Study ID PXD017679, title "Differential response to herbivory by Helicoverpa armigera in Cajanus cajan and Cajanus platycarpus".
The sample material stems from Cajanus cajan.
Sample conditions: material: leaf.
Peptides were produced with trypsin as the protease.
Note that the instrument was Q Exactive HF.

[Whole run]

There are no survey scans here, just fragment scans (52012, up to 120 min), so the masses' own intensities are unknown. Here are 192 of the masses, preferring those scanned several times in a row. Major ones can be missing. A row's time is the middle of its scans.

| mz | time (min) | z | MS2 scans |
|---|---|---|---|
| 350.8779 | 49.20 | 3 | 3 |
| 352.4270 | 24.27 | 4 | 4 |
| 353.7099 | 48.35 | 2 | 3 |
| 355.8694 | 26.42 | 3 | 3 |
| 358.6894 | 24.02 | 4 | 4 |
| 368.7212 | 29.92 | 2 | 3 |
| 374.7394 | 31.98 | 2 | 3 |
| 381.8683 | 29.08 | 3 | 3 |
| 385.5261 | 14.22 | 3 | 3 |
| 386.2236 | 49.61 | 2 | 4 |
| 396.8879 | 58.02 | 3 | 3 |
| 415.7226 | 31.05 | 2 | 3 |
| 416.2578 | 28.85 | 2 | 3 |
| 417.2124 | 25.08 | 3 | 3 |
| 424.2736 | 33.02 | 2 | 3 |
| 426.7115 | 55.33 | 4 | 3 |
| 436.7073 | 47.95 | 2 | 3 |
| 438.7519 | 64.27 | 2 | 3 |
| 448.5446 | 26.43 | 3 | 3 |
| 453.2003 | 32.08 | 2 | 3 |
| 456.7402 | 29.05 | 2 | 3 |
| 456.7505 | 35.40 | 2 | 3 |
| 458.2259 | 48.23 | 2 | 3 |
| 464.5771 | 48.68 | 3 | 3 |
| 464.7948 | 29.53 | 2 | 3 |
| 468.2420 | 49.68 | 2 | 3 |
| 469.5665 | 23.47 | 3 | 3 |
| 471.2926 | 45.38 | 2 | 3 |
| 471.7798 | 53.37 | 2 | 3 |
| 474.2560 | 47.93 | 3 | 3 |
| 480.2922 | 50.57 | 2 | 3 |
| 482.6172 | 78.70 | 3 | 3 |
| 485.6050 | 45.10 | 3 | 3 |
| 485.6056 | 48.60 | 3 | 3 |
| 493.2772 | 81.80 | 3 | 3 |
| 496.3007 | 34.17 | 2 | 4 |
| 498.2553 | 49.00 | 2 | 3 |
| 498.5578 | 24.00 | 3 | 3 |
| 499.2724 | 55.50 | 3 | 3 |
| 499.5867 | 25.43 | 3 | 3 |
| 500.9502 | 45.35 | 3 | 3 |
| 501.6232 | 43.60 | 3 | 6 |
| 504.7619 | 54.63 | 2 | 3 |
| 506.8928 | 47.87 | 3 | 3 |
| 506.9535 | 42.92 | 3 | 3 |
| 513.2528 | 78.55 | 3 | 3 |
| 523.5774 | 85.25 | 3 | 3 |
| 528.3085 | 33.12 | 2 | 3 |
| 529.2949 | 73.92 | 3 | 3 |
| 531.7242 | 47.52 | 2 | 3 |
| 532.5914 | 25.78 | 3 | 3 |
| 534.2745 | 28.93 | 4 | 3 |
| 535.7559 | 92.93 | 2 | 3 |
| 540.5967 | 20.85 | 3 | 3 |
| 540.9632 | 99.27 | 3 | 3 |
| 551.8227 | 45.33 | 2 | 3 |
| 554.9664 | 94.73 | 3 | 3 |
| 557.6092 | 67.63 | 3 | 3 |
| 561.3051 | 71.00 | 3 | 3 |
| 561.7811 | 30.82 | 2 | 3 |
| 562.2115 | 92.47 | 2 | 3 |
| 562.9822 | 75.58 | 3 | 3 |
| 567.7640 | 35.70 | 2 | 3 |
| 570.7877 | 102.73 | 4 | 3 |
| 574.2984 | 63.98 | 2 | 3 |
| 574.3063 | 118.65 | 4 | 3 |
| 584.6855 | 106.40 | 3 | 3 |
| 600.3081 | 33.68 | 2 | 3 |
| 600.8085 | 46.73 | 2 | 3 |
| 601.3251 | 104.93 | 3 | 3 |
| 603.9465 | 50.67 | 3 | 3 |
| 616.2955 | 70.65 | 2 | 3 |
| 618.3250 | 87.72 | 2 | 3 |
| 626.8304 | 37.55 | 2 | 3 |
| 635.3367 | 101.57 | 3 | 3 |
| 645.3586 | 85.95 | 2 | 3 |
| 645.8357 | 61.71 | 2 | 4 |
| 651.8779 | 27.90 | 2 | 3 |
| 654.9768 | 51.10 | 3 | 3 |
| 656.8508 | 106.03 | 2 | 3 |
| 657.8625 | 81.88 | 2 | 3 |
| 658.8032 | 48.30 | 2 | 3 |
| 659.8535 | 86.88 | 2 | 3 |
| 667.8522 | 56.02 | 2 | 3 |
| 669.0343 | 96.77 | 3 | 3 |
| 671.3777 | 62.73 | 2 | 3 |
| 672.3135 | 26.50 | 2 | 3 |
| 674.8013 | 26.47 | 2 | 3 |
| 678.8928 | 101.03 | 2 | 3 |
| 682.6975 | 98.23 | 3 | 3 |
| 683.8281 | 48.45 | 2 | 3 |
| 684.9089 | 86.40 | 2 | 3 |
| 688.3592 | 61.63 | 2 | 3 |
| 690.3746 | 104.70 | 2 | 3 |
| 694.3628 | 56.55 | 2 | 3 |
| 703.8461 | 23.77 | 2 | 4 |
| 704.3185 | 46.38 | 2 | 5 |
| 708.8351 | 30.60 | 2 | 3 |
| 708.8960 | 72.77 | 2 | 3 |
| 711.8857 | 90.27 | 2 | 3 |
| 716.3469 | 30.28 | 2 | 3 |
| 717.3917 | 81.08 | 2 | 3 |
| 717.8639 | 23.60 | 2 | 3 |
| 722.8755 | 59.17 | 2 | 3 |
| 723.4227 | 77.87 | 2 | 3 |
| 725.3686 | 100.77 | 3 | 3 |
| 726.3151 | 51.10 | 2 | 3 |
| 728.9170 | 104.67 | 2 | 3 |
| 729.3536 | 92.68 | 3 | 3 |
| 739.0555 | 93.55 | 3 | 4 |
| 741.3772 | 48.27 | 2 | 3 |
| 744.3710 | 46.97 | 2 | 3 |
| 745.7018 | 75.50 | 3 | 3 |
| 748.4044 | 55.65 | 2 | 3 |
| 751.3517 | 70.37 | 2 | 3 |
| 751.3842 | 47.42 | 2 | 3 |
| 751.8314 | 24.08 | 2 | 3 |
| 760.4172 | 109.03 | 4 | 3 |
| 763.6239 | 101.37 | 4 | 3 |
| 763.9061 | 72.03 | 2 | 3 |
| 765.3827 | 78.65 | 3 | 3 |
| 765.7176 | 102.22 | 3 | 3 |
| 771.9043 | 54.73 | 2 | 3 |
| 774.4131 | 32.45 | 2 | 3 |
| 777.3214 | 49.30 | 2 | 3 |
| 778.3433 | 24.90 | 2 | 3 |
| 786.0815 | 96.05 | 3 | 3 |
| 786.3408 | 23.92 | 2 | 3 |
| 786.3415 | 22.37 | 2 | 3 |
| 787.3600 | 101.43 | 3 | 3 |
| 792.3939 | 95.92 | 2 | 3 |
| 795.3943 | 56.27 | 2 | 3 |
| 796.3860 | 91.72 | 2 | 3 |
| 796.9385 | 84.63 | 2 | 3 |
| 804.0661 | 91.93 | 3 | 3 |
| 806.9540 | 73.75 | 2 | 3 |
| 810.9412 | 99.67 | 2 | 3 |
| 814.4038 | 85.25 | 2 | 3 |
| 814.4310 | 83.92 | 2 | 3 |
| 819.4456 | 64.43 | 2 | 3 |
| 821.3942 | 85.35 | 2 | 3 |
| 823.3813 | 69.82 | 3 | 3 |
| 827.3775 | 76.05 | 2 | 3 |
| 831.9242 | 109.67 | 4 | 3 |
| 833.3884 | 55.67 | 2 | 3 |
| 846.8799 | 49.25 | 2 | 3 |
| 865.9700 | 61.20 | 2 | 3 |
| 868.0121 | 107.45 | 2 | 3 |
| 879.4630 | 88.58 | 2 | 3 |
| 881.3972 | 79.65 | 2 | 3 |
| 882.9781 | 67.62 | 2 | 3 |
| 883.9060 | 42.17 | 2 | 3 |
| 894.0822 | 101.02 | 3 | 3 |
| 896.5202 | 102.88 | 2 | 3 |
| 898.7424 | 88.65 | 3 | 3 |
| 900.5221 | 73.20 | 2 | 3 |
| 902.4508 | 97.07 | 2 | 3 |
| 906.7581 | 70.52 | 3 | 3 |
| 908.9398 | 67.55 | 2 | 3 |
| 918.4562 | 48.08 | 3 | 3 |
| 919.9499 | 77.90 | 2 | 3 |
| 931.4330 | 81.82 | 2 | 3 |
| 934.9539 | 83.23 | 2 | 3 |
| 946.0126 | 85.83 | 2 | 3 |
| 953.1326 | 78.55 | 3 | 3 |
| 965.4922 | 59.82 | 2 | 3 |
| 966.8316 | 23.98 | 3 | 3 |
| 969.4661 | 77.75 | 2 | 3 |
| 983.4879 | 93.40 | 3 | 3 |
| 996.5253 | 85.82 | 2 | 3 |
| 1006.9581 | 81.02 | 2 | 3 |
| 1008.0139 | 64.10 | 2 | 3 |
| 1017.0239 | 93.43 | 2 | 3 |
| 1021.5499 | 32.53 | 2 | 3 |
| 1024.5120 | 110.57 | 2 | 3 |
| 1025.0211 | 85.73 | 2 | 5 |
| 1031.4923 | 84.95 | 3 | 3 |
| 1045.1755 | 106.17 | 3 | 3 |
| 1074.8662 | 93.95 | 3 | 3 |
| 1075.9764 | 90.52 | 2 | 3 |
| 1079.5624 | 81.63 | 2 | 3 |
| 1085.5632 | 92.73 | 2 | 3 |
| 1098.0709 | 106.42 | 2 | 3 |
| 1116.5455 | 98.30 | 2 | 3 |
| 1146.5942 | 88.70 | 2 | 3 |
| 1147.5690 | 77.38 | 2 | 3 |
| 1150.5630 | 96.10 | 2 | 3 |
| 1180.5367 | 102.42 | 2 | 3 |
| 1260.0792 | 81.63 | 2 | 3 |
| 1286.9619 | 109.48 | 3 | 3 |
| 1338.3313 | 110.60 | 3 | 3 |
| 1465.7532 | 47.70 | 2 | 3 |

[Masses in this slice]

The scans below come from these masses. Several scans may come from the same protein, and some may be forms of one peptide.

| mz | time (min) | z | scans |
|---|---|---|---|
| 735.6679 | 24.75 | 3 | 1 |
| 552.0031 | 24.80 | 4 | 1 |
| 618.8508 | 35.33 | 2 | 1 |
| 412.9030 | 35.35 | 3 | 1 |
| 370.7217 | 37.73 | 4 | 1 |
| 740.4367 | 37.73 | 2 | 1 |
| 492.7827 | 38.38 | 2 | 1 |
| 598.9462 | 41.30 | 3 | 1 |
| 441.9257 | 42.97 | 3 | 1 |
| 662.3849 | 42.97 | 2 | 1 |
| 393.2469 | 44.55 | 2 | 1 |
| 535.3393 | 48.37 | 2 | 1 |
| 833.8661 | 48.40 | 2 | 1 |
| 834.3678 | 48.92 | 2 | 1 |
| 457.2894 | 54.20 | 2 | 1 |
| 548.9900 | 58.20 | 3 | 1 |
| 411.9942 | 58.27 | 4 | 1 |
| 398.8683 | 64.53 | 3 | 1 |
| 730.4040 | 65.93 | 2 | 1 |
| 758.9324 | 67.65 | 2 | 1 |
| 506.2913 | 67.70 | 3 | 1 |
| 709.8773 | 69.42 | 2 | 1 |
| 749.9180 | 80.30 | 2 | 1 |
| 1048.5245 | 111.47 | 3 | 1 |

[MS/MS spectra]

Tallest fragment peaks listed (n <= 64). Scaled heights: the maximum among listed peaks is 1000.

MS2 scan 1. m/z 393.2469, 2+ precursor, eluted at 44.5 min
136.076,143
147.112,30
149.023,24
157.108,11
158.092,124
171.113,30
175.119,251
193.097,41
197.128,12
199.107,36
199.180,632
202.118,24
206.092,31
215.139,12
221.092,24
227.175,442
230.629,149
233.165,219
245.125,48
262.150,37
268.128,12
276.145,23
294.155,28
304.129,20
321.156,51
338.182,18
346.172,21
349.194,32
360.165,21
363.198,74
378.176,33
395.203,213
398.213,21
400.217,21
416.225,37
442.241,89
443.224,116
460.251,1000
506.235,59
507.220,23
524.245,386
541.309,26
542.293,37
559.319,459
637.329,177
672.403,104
Explained peaks: 175.119 = y1, 262.150 = y2, 363.198 = y3, 460.251 = y4, 230.629 = y4++, 559.319 = y5, 672.403 = y6, 227.175 = b2, 157.108 = y1-H2O, 158.092 = y1-NH3, 245.125 = y2-NH3, 346.172 = y3-NH3, 442.241 = y4-H2O, 443.224 = y4-NH3, 541.309 = y5-H2O, 542.293 = y5-NH3, 199.180 = a2, 171.113 = int(PT-CO), 197.128 = int(VP), 199.107 = int(PT)
First choice: LLVPTSR
Match confidence: very strong, 99%
Source protein: KH domain-containing protein At4g18375 family (KK1_019251, A0A151TC85)

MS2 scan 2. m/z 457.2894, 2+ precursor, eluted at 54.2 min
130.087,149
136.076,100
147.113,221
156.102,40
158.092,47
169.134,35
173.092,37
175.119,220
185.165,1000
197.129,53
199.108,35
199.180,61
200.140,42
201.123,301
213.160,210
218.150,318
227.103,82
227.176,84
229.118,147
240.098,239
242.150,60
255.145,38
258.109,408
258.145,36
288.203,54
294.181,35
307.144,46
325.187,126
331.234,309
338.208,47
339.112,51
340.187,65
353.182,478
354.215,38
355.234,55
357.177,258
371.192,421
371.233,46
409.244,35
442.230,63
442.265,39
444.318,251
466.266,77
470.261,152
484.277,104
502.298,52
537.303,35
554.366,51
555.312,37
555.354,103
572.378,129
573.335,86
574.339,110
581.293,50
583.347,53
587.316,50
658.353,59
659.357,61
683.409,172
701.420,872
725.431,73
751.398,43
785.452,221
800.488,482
Explained peaks: 147.113 = y1, 218.150 = y2, 331.234 = y3, 444.318 = y4, 572.378 = y5, 701.420 = y6, 800.488 = y7, 213.160 = b2, 470.261 = b4, 583.347 = b5, 130.087 = y1-NH3, 200.140 = y2-H2O, 201.123 = y2-NH3, 555.354 = y5-NH3, 683.409 = y6-H2O, 185.165 = a2, 442.265 = a4, 199.180 = int(LL-CO), 227.176 = int(LL), 229.118 = int(VE), 240.098 = int(EQ-H2O), 242.150 = int(QL), 258.109 = int(EQ), 353.182 = int(EQL-H2O), 355.234 = int(QLL), 357.177 = int(VEQ), 371.192 = int(EQL), 484.277 = int(EQLL)
First choice: IVEQLLAK
Match confidence: very strong, 99%
Source protein: NAD(P)-binding domain-containing protein (KK1_028635, A0A151S4C2)

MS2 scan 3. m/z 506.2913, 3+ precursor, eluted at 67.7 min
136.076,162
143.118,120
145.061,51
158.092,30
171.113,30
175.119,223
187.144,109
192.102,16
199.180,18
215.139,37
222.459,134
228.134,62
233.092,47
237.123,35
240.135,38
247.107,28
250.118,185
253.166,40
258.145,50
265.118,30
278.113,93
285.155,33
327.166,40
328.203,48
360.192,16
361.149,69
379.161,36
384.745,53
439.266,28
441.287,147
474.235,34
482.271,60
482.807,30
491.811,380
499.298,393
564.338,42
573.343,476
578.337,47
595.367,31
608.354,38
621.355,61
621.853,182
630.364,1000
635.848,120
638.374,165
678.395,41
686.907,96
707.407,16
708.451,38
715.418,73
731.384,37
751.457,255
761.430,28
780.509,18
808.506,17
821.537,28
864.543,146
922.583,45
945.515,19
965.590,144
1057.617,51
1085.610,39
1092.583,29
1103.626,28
Explained peaks: 175.119 = y1, 499.298 = y5, 328.203 = y6++, 384.745 = y7++, 441.287 = y8++, 491.811 = y9++, 573.343 = y10++, 630.364 = y11++, 686.907 = y12++, 715.418 = y13++, 145.061 = b2, 258.145 = b3, 158.092 = y1-NH3, 482.271 = y5-NH3, 638.374 = y6-NH3, 751.457 = y7-NH3, 864.543 = y8-NH3, 965.590 = y9-NH3, 482.807 = y9-H2O++, 564.338 = y10-H2O++, 621.355 = y11-H2O++, 621.853 = y11-NH3++, 678.395 = y12-NH3++, 240.135 = b3-H2O, 143.118 = int(GI-CO), 171.113 = int(GI), 187.144 = int(TI-CO), 215.139 = int(TI), 228.134 = int(IN), 237.123 = int(YT-CO), 247.107 = int(YT-H2O), 250.118 = int(NY-CO), 265.118 = int(YT), 278.113 = int(NY), 285.155 = int(GIN), 361.149 = int(NYT-H2O), 379.161 = int(NYT), 136.076 = immonium Y
First choice: SGINYTIIRPGGLR
Match confidence: very strong, 99%
Source protein: NAD(P)-binding domain-containing protein (KK1_028635, A0A151S4C2)

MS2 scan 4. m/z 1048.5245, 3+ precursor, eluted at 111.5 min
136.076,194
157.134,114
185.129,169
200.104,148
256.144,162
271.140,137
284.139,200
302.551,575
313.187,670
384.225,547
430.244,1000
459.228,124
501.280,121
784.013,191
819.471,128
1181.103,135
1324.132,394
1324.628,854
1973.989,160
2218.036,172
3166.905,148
Explained peaks: 430.244 = y3, 501.280 = y4, 1973.989 = y17, 1324.132 = y24++, 185.129 = b2, 313.187 = b3, 384.225 = b4, 157.134 = a2, 200.104 = int(AQ), 256.144 = int(PW-CO), 271.140 = int(AQA), 284.139 = int(PW), 1324.628 = y24++ isotope
First choice: LAQAIGDDSEAVVC[Carbamidomethyl]ATGFRPGWDLLAPWK
Match confidence: strong, 90%
Source protein: NAD(P)-binding domain-containing protein (KK1_028635, A0A151S4C2)

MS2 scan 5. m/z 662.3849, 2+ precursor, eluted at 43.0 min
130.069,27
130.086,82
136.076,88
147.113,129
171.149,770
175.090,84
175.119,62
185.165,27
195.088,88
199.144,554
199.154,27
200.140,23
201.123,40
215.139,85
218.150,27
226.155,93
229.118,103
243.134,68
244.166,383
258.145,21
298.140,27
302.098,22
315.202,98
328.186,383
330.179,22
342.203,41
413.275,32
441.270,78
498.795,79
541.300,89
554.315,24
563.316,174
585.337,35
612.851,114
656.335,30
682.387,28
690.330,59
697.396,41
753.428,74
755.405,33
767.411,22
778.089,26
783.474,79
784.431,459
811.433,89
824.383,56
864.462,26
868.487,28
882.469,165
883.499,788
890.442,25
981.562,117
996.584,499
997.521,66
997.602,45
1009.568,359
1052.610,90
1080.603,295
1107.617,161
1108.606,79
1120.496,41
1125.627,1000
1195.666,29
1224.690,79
Explained peaks: no ion series assigned
First choice: no peptide assigned

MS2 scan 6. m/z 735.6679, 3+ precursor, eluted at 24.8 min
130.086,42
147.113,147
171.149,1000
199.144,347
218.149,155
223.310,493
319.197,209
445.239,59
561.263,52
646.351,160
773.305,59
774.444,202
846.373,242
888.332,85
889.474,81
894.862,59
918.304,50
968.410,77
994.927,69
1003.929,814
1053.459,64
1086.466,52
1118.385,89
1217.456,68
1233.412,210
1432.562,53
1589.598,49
Explained peaks: 147.113 = y1, 218.149 = y2, 319.197 = y3, 646.351 = y6, 774.444 = y7, 889.474 = y8, 445.239 = y8++, 846.373 = y15++, 968.410 = y17++, 1003.929 = y18++, 1053.459 = y19++, 199.144 = b2, 1086.466 = b10, 130.086 = y1-NH3, 994.927 = y18-H2O++, 171.149 = a2
First choice: VVAEDARDDDDDDKNNVTAK
Match confidence: very strong, 99%
Source protein: KH domain-containing protein At4g18375 family (KK1_019251, A0A151TC85)

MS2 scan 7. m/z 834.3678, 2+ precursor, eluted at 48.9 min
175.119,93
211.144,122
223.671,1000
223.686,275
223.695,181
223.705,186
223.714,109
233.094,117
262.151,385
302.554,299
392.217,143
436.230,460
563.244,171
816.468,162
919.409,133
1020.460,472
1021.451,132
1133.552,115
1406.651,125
Explained peaks: 175.119 = y1, 262.151 = y2, 563.244 = y5, 919.409 = y8, 1020.460 = y9, 1133.552 = y10, 1406.651 = y13, 233.094 = a2
First choice: MEGSEITEQVGEDSR isolated at M+1
Match confidence: very strong, 99%
Source protein: NAD(P)-binding domain-containing protein (KK1_028635, A0A151S4C2)

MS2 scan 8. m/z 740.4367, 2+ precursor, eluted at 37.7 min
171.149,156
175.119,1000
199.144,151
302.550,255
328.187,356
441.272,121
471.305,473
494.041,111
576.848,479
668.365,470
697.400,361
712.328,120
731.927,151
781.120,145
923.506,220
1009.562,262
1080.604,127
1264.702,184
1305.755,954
Explained peaks: no ion series assigned
First choice: none found

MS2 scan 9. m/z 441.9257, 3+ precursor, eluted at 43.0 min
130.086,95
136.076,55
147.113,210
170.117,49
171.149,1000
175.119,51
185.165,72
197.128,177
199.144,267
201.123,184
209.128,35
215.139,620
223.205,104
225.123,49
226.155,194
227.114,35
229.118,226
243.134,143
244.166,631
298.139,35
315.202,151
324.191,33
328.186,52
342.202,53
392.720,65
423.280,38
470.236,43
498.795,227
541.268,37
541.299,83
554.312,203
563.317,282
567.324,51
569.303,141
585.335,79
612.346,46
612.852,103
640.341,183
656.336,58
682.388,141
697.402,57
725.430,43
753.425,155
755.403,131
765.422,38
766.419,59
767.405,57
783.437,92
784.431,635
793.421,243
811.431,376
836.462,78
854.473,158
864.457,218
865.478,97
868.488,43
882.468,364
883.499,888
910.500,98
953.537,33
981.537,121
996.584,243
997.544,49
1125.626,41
Explained peaks: no ion series assigned
First choice: none found

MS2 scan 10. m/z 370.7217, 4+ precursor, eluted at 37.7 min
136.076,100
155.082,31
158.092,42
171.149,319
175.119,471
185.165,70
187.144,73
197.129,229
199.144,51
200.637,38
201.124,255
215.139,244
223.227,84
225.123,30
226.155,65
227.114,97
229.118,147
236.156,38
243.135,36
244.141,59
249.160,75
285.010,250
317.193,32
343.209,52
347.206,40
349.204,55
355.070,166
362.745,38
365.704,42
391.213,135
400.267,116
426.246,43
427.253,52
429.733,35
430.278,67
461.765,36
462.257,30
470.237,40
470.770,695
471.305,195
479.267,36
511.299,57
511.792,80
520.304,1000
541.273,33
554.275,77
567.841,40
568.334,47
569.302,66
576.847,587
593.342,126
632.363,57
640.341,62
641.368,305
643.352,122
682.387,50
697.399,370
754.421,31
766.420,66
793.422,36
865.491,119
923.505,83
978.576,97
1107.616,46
Explained peaks: no ion series assigned
First choice: unidentified

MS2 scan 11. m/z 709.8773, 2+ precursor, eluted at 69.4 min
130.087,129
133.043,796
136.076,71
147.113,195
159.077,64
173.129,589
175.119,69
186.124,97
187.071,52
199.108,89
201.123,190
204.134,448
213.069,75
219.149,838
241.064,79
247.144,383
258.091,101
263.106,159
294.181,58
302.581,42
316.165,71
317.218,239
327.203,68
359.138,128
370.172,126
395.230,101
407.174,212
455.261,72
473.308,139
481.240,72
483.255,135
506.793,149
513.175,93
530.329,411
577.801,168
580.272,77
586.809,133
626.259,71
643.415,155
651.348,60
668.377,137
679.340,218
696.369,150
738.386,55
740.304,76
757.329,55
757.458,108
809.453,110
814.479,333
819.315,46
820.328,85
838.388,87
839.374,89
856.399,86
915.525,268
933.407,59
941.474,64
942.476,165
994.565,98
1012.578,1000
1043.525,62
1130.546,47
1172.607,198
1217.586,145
Explained peaks: 147.113 = y1, 204.134 = y2, 317.218 = y3, 473.308 = y5, 530.329 = y6, 643.415 = y7, 757.458 = y8, 814.479 = y9, 915.525 = y10, 1012.578 = y11, 506.793 = y11++, 1172.607 = y12, 586.809 = y12++, 247.144 = b2, 407.174 = b3, 130.087 = y1-NH3, 186.124 = y2-H2O, 994.565 = y11-H2O, 577.801 = y12-H2O++, 219.149 = a2, 159.077 = int(TG), 199.108 = int(PT), 258.091 = int(C[Carbamidomethyl]P), 327.203 = int(IGGV), 359.138 = int(C[Carbamidomethyl]PT), 370.172 = int(PTGN), 483.255 = int(PTGNI), 133.043 = immonium C(cam)
First choice: FVC[Carbamidomethyl]PTGNIGGVIGK
Match confidence: very strong, 99%
Source protein: KH domain-containing protein At4g18375 family (KK1_019251, A0A151TC85)

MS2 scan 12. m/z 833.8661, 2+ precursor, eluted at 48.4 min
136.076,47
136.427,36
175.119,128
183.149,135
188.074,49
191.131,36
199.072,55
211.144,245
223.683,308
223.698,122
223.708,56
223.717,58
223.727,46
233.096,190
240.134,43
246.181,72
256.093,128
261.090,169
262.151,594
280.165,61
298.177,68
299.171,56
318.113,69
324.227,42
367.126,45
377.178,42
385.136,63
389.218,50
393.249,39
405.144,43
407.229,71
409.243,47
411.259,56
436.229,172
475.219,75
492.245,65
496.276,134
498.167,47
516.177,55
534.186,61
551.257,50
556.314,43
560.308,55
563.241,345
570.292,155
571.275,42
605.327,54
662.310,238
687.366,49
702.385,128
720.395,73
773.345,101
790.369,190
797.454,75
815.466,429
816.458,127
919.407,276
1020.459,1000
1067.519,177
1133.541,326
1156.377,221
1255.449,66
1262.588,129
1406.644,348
Explained peaks: 175.119 = y1, 262.151 = y2, 377.178 = y3, 563.241 = y5, 662.310 = y6, 790.369 = y7, 919.407 = y8, 1020.459 = y9, 1133.541 = y10, 1262.588 = y11, 1406.644 = y13, 261.090 = b2, 318.113 = b3, 405.144 = b4, 534.186 = b5, 773.345 = y7-NH3, 516.177 = b5-H2O, 233.096 = a2
First choice: MEGSEITEQVGEDSR
Match confidence: very strong, 99%
Source protein: NAD(P)-binding domain-containing protein (KK1_028635, A0A151S4C2)

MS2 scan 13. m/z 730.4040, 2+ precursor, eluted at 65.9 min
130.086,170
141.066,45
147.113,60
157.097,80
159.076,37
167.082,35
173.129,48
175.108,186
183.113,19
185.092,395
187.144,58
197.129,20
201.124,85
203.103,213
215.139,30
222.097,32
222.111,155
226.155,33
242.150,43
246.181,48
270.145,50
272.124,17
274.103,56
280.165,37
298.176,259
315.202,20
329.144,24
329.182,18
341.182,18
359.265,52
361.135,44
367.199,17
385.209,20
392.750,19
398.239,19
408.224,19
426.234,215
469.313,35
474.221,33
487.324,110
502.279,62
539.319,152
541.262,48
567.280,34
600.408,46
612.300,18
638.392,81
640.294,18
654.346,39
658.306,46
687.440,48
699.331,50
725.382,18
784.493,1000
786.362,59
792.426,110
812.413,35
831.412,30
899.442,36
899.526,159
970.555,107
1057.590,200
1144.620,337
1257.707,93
Explained peaks: 147.113 = y1, 246.181 = y2, 359.265 = y3, 487.324 = y4, 600.408 = y5, 687.440 = y6, 784.493 = y7, 392.750 = y7++, 899.526 = y8, 970.555 = y9, 1057.590 = y10, 1144.620 = y11, 1257.707 = y12, 203.103 = b2, 130.086 = y1-NH3, 469.313 = y4-H2O, 185.092 = b2-H2O, 298.176 = b3-H2O, 385.209 = b4-H2O, 658.306 = b7-H2O, 175.108 = a2, 141.066 = int(SA-H2O), 159.076 = int(SA), 173.129 = int(LS-CO), 183.113 = int(LS-H2O), 187.144 = int(TL-CO), 197.129 = int(TL-H2O), 201.124 = int(LS), 215.139 = int(TL), 242.150 = int(LQ), 274.103 = int(SAD), 329.182 = int(SLQ), 361.135 = int(SSAD), 426.234 = int(PSLQ), 539.319 = int(PSLQI), 638.392 = int(PSLQIV)
First choice: TTLSSADPSLQIVK
Match confidence: very strong, 99%
Source protein: NAD(P)-binding domain-containing protein (KK1_028635, A0A151S4C2)

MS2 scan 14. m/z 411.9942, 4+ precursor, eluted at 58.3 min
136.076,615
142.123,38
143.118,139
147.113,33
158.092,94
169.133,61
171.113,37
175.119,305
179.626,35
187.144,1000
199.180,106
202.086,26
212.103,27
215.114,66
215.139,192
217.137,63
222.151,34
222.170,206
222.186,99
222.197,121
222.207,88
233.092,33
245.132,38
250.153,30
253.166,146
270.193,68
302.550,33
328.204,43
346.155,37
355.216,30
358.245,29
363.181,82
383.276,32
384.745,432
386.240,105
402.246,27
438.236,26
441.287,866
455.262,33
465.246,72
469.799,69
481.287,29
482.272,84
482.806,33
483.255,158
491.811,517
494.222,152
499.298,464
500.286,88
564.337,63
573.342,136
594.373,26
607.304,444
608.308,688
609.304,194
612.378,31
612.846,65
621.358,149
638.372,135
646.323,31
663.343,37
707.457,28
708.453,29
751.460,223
Against scan 3, the neutral mass is about 128.10 Da heavier. Shared peaks include scan 3's y1, y5, y6++, y7++, y8++, y9++ and y10++. Moved by the same mass: scan 3's b3 to 386.240 (b4 here).
Explained peaks: 175.119 = y1, 402.246 = y4, 499.298 = y5, 250.153 = y5++, 328.204 = y6++, 384.745 = y7++, 441.287 = y8++, 491.811 = y9++, 573.342 = y10++, 386.240 = b4, 500.286 = b5, 663.343 = b6, 158.092 = y1-NH3, 270.193 = y2-H2O, 638.372 = y6-NH3, 751.460 = y7-NH3, 482.806 = y9-H2O++, 564.337 = y10-H2O++, 621.358 = y11-H2O++, 482.272 = b5-H2O, 483.255 = b5-NH3, 646.323 = b6-NH3, 358.245 = a4, 143.118 = int(GI-CO), 171.113 = int(GI), 187.144 = int(TI-CO), 212.103 = int(PGG), 215.139 = int(TI), 383.276 = int(IIR), 136.076 = immonium Y
First choice: KSGINYTIIRPGGLR
Match confidence: very strong, 99%
Source protein: NAD(P)-binding domain-containing protein (KK1_028635, A0A151S4C2)

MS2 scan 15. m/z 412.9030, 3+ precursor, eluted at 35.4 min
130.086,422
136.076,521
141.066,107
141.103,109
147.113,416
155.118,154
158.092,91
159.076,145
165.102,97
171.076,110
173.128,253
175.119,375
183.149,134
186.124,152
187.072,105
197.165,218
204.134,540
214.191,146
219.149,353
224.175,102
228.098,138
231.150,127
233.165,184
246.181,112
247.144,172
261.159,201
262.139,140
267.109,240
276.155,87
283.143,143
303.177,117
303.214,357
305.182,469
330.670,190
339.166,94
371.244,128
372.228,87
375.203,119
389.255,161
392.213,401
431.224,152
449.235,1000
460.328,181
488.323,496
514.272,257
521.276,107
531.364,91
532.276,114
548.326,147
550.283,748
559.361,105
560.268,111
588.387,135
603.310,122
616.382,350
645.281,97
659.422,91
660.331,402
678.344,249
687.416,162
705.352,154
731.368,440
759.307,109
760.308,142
Explained peaks: 147.113 = y1, 204.134 = y2, 305.182 = y3, 392.213 = y4, 449.235 = y5, 550.283 = y6, 678.344 = y8, 389.255 = b3, 488.323 = b4, 559.361 = b5, 616.382 = b6, 687.416 = b7, 130.086 = y1-NH3, 431.224 = y5-H2O, 532.276 = y6-H2O, 603.310 = y7-H2O, 660.331 = y8-H2O, 330.670 = y8-H2O++, 731.368 = y9-H2O, 224.175 = b2-H2O, 371.244 = b3-H2O, 372.228 = b3-NH3, 186.124 = b3-H2O++, 214.191 = a2, 460.328 = a4, 531.364 = a5, 588.387 = a6, 659.422 = a7, 141.066 = int(TG-H2O), 159.076 = int(TG), 219.149 = int(FV-CO), 233.165 = int(IF-CO), 247.144 = int(FV), 261.159 = int(IF), 375.203 = int(FVAG)
First choice: KIFVAGATGSTGK
Match confidence: very strong, 99%
Source protein: NAD(P)-binding domain-containing protein (KK1_028635, A0A151S4C2)

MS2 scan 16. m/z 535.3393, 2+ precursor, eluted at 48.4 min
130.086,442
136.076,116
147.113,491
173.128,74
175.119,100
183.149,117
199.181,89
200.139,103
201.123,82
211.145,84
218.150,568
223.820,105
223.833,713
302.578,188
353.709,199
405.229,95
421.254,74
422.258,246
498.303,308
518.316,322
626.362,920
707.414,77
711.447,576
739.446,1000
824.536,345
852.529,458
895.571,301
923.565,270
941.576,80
Relative to scan 2, the neutral mass is about 156.10 Da heavier. The peaks in common include scan 2's y1 and y2. Moved by the same mass: that scan's b4 to 626.362 (b5 here), b5 to 739.446 (b6 here).
Explained peaks: 147.113 = y1, 218.150 = y2, 498.303 = b4, 626.362 = b5, 739.446 = b6, 852.529 = b7, 923.565 = b8, 130.086 = y1-NH3, 200.139 = y2-H2O, 201.123 = y2-NH3, 711.447 = a6, 824.536 = a7, 895.571 = a8
First choice: RIVEQLLAK
Match confidence: very strong, 99%
Source protein: NAD(P)-binding domain-containing protein (KK1_028635, A0A151S4C2)

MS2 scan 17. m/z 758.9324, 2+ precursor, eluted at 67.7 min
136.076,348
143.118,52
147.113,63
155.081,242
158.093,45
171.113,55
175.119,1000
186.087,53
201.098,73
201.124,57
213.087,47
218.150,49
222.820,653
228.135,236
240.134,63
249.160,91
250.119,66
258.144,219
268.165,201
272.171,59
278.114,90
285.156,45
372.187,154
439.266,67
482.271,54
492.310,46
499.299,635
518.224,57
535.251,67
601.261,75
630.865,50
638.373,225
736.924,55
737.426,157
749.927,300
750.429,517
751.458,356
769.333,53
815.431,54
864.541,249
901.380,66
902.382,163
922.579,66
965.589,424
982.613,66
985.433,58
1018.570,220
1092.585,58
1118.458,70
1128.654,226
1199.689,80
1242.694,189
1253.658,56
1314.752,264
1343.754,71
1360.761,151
Same neutral mass as scan 3, in a different charge state and at about the same time. Shared peaks include that scan's b3, y1 and y5.
Explained peaks: 175.119 = y1, 499.299 = y5, 982.613 = y9, 258.144 = b3, 372.187 = b4, 535.251 = b5, 1018.570 = b9, 158.093 = y1-NH3, 482.271 = y5-NH3, 638.373 = y6-NH3, 751.458 = y7-NH3, 864.541 = y8-NH3, 965.589 = y9-NH3, 1128.654 = y10-NH3, 1242.694 = y11-NH3, 240.134 = b3-H2O, 518.224 = b5-NH3, 749.927 = p-H2O++, 143.118 = int(GI-CO), 155.081 = int(PG), 171.113 = int(GI), 228.135 = int(IN), 250.119 = int(NY-CO), 278.114 = int(NY), 285.156 = int(GIN), 136.076 = immonium Y, 750.429 = p-H2O++ isotope
First choice: SGINYTIIRPGGLR
Match confidence: strong, 90%
Source protein: NAD(P)-binding domain-containing protein (KK1_028635, A0A151S4C2)

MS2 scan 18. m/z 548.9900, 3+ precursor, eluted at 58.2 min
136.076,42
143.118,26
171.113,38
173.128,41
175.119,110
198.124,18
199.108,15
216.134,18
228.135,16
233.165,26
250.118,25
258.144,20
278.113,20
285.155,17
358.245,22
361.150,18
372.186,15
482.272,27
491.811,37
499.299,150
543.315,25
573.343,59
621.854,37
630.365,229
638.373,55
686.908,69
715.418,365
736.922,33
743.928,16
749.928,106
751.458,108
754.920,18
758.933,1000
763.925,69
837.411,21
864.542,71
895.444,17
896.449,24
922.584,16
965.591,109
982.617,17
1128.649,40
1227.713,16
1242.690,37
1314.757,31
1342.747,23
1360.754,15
Same neutral mass as scan 14, at another charge and at about the same time. Shared peaks include that scan's y1, y5, y9++ and y10++.
Explained peaks: 175.119 = y1, 499.299 = y5, 982.617 = y9, 491.811 = y9++, 573.343 = y10++, 630.365 = y11++, 686.908 = y12++, 715.418 = y13++, 758.933 = y14++, 216.134 = b2, 638.373 = y6-NH3, 751.458 = y7-NH3, 864.542 = y8-NH3, 965.591 = y9-NH3, 1242.690 = y11-NH3, 621.854 = y11-NH3++, 749.928 = y14-H2O++, 198.124 = b2-H2O, 199.108 = b2-NH3, 482.272 = b5-H2O, 1128.649 = b10-H2O, 543.315 = p-NH3+++, 143.118 = int(GI-CO), 171.113 = int(GI), 228.135 = int(IN), 250.118 = int(NY-CO), 258.144 = int(SGI), 278.113 = int(NY), 285.155 = int(GIN), 372.186 = int(SGIN), 136.076 = immonium Y
First choice: KSGINYTIIRPGGLR
Match confidence: very strong, 99%
Source protein: NAD(P)-binding domain-containing protein (KK1_028635, A0A151S4C2)

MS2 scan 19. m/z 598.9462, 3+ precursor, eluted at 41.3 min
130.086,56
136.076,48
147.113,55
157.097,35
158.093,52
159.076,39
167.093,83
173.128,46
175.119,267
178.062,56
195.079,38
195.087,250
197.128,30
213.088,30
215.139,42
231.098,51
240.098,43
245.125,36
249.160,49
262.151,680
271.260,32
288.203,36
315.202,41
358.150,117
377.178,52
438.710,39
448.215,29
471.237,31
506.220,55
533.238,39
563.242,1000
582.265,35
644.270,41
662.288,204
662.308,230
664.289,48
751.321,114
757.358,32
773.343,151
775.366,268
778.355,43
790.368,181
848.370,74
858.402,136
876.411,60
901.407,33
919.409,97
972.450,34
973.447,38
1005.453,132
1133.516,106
Compared with scan 12, this peptide measures about 128.10 Da heavier. Recurring here: that scan's y1, y2, y3, y5, y6, y7 and y8. Shifted by that mass: that scan's b4 to 533.238 (b5 here).
Explained peaks: 175.119 = y1, 262.151 = y2, 377.178 = y3, 506.220 = y4, 563.242 = y5, 662.308 = y6, 790.368 = y7, 919.409 = y8, 533.238 = b5, 775.366 = b7, 876.411 = b8, 438.710 = b8++, 1005.453 = b9, 1133.516 = b10, 158.093 = y1-NH3, 245.125 = y2-NH3, 773.343 = y7-NH3, 901.407 = y8-H2O, 644.270 = b6-H2O, 757.358 = b7-H2O, 858.402 = b8-H2O, 157.097 = int(VG), 197.128 = int(IT-H2O), 213.088 = int(TE-H2O), 215.139 = int(IT), 231.098 = int(TE)
First choice: KMEGSEITEQVGEDSR
Match confidence: very strong, 99%
Source protein: NAD(P)-binding domain-containing protein (KK1_028635, A0A151S4C2)

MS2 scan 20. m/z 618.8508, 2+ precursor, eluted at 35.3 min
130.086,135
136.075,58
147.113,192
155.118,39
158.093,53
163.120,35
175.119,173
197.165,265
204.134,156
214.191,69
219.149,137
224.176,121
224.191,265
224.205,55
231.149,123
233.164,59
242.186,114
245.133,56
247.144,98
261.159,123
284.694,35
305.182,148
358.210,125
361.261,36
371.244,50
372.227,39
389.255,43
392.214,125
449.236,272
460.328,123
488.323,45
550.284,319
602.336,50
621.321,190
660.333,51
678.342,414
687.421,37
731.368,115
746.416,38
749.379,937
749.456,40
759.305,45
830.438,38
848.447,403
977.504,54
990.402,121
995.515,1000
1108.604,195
Same neutral mass as scan 15, at another charge and at about the same time. Recurring here: scan 15's b7, y1, y2, y3, y4, y5, y6 and y8.
Explained peaks: 147.113 = y1, 204.134 = y2, 305.182 = y3, 392.214 = y4, 449.236 = y5, 550.284 = y6, 621.321 = y7, 678.342 = y8, 749.379 = y9, 848.447 = y10, 995.515 = y11, 1108.604 = y12, 242.186 = b2, 389.255 = b3, 488.323 = b4, 687.421 = b7, 130.086 = y1-NH3, 660.333 = y8-H2O, 731.368 = y9-H2O, 830.438 = y10-H2O, 977.504 = y11-H2O, 224.176 = b2-H2O, 371.244 = b3-H2O, 372.227 = b3-NH3, 214.191 = a2, 361.261 = a3, 460.328 = a4, 219.149 = int(FV-CO), 233.164 = int(IF-CO), 247.144 = int(FV), 261.159 = int(IF)
First choice: KIFVAGATGSTGK
Match confidence: very strong, 99%
Source protein: NAD(P)-binding domain-containing protein (KK1_028635, A0A151S4C2)

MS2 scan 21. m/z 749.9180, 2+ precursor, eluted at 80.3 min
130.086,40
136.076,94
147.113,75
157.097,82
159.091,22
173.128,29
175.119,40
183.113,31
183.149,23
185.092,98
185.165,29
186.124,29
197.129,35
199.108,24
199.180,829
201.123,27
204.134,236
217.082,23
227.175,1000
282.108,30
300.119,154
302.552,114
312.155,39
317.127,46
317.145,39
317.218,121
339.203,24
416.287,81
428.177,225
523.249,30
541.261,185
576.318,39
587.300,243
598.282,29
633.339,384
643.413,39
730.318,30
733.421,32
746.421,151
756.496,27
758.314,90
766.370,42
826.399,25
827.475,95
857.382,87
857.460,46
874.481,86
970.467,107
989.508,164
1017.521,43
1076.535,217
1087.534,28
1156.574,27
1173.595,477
Explained peaks: 147.113 = y1, 204.134 = y2, 317.218 = y3, 416.287 = y4, 576.318 = y5, 633.339 = y6, 746.421 = y7, 874.481 = y8, 989.508 = y9, 1076.535 = y10, 1173.595 = y11, 587.300 = y11++, 227.175 = b2, 130.086 = y1-NH3, 186.124 = y2-H2O, 857.460 = y8-NH3, 1156.574 = y11-NH3, 199.180 = a2, 157.097 = int(PS-CO), 185.092 = int(PS), 197.129 = int(VP), 282.108 = int(PSD-H2O), 300.119 = int(PSD), 317.127 = int(GC[Carbamidomethyl]V), 428.177 = int(PSDQ), 541.261 = int(PSDQI), 598.282 = int(PSDQIG)
First choice: LLVPSDQIGC[Carbamidomethyl]VIGK
Match confidence: very strong, 99%
Source protein: KH domain-containing protein At4g18375 family (KK1_019251, A0A151TC85)

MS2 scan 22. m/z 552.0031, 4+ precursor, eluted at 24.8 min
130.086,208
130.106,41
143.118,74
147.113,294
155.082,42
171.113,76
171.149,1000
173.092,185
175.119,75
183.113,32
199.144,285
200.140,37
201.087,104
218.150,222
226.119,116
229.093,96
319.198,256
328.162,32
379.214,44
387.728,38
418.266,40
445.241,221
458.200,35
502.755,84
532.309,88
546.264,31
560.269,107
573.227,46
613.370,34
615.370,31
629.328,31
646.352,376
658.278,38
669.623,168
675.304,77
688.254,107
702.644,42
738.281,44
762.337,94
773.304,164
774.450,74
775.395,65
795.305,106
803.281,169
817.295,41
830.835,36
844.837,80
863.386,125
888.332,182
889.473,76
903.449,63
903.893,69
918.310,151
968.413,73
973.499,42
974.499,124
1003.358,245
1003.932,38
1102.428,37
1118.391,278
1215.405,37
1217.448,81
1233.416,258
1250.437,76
The same neutral mass as scan 6, in a different charge state and at about the same time. The peaks in common include scan 6's y2, y3, y6, y7, y8, y8++, y17++ and y18++.
Explained peaks: 147.113 = y1, 218.150 = y2, 319.198 = y3, 418.266 = y4, 532.309 = y5, 646.352 = y6, 774.450 = y7, 387.728 = y7++, 889.473 = y8, 445.241 = y8++, 502.755 = y9++, 560.269 = y10++, 903.893 = y16++, 968.413 = y17++, 1003.932 = y18++, 669.623 = y18+++, 702.644 = y19+++, 199.144 = b2, 130.086 = y1-NH3, 200.140 = y2-H2O, 629.328 = y6-NH3, 379.214 = y7-NH3++, 171.149 = a2, 143.118 = int(VA-CO), 155.082 = int(TA-H2O), 171.113 = int(VA), 173.092 = int(TA), 201.087 = int(AE), 229.093 = int(NN), 328.162 = int(NNV), 458.200 = int(DARD)
First choice: VVAEDARDDDDDDKNNVTAK
Match confidence: very strong, 99%
Source protein: KH domain-containing protein At4g18375 family (KK1_019251, A0A151TC85)

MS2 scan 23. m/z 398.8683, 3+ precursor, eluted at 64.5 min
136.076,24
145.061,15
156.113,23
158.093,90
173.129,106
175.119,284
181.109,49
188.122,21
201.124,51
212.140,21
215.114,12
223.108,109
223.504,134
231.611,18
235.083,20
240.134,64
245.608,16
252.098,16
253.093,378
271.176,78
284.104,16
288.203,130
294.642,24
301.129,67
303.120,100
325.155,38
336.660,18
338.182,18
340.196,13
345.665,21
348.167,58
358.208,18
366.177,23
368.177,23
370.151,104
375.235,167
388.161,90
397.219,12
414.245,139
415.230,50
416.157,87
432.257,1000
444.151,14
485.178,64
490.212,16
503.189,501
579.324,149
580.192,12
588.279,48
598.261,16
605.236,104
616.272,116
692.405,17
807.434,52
Explained peaks: 175.119 = y1, 288.203 = y2, 375.235 = y3, 188.122 = y3++, 432.257 = y4, 579.324 = y5, 692.405 = y6, 807.434 = y7, 388.161 = b3, 503.189 = b4, 252.098 = b4++, 616.272 = b5, 158.093 = y1-NH3, 271.176 = y2-NH3, 358.208 = y3-NH3, 414.245 = y4-H2O, 415.230 = y4-NH3, 370.151 = b3-H2O, 485.178 = b4-H2O, 598.261 = b5-H2O, 223.108 = a2, 588.279 = a5, 145.061 = int(GS), 173.129 = int(SI-CO), 201.124 = int(SI), 253.093 = int(HD), 301.129 = int(YH), 366.177 = int(HDL), 416.157 = int(YHD), 136.076 = immonium Y
First choice: SYHDLFGSIR
Match confidence: very strong, 99%
Source protein: NAD(P)-binding domain-containing protein (KK1_028635, A0A151S4C2)

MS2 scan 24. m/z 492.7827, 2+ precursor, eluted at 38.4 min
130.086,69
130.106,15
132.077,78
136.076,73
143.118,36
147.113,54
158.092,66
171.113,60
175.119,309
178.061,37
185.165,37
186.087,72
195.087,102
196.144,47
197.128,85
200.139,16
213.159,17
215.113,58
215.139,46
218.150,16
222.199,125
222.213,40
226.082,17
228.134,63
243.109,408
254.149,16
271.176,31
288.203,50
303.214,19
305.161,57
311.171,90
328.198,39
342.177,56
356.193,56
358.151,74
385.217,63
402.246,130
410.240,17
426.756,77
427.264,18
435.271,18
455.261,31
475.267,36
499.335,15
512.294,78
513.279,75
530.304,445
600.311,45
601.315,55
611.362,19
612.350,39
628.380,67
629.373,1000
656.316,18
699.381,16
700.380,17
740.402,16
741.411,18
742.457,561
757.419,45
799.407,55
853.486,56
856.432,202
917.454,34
Explained peaks: 175.119 = y1, 288.203 = y2, 402.246 = y3, 530.304 = y4, 629.373 = y5, 742.457 = y6, 243.109 = b3, 356.193 = b4, 455.261 = b5, 158.092 = y1-NH3, 271.176 = y2-NH3, 385.217 = y3-NH3, 512.294 = y4-H2O, 513.279 = y4-NH3, 612.350 = y5-NH3, 853.486 = y7-NH3, 226.082 = b3-NH3, 215.113 = a3, 328.198 = a4, 427.264 = a5, 185.165 = int(IV-CO), 186.087 = int(GQ), 200.139 = int(VQ-CO), 213.159 = int(IV), 228.134 = int(VQ), 342.177 = int(VQN)
First choice: GGQIVQNIR
Match confidence: very strong, 99%
Source protein: KH domain-containing protein At4g18375 family (KK1_019251, A0A151TC85)

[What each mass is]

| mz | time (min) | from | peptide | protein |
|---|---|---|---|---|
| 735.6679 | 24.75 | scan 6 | VVAEDARDDDDDDKNNVTAK | KH domain-containing protein At4g18375 family (A0A151TC85) |
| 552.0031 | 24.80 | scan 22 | VVAEDARDDDDDDKNNVTAK | KH domain-containing protein At4g18375 family (A0A151TC85) |
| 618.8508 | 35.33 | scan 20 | KIFVAGATGSTGK | NAD(P)-binding domain-containing protein (A0A151S4C2) |
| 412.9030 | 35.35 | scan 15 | KIFVAGATGSTGK | NAD(P)-binding domain-containing protein (A0A151S4C2) |
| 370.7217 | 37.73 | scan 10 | unknown | - |
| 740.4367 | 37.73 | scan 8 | unknown | - |
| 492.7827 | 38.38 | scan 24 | GGQIVQNIR | KH domain-containing protein At4g18375 family (A0A151TC85) |
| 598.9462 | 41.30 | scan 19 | KMEGSEITEQVGEDSR | NAD(P)-binding domain-containing protein (A0A151S4C2) |
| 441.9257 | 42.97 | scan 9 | unknown | - |
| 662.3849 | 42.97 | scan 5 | unknown | - |
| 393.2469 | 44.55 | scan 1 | LLVPTSR | KH domain-containing protein At4g18375 family (A0A151TC85) |
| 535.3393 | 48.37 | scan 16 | RIVEQLLAK | NAD(P)-binding domain-containing protein (A0A151S4C2) |
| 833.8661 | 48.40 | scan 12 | MEGSEITEQVGEDSR | NAD(P)-binding domain-containing protein (A0A151S4C2) |
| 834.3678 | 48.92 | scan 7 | MEGSEITEQVGEDSR isolated at M+1 | NAD(P)-binding domain-containing protein (A0A151S4C2) |
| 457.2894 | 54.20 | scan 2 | IVEQLLAK | NAD(P)-binding domain-containing protein (A0A151S4C2) |
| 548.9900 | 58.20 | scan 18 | KSGINYTIIRPGGLR | NAD(P)-binding domain-containing protein (A0A151S4C2) |
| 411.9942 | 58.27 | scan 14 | KSGINYTIIRPGGLR | NAD(P)-binding domain-containing protein (A0A151S4C2) |
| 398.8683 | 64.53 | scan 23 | SYHDLFGSIR | NAD(P)-binding domain-containing protein (A0A151S4C2) |
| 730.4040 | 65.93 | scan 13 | TTLSSADPSLQIVK | NAD(P)-binding domain-containing protein (A0A151S4C2) |
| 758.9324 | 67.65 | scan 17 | SGINYTIIRPGGLR | NAD(P)-binding domain-containing protein (A0A151S4C2) |
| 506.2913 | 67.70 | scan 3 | SGINYTIIRPGGLR | NAD(P)-binding domain-containing protein (A0A151S4C2) |
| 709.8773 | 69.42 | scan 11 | FVC[Carbamidomethyl]PTGNIGGVIGK | KH domain-containing protein At4g18375 family (A0A151TC85) |
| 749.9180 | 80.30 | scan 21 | LLVPSDQIGC[Carbamidomethyl]VIGK | KH domain-containing protein At4g18375 family (A0A151TC85) |
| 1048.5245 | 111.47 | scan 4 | LAQAIGDDSEAVVC[Carbamidomethyl]ATGFRPGWDLLAPWK | NAD(P)-binding domain-containing protein (A0A151S4C2) |

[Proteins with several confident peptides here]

- Scans 1, 6, 11, 21, 22 and 24: 5 peptides of KH domain-containing protein At4g18375 family (KK1_019251, A0A151TC85). These scans cover residues 111-153, 268-281 and 354-360 of its 530 residues.
- Scans 2, 3, 4, 7, 12, 13, 14, 15, 16, 17, 18, 19, 20 and 23: 10 peptides of NAD(P)-binding domain-containing protein (KK1_028635, A0A151S4C2). These scans cover residues 39-54, 58-79, 95-108, 118-146, 210-224 and 280-289 of its 291 residues.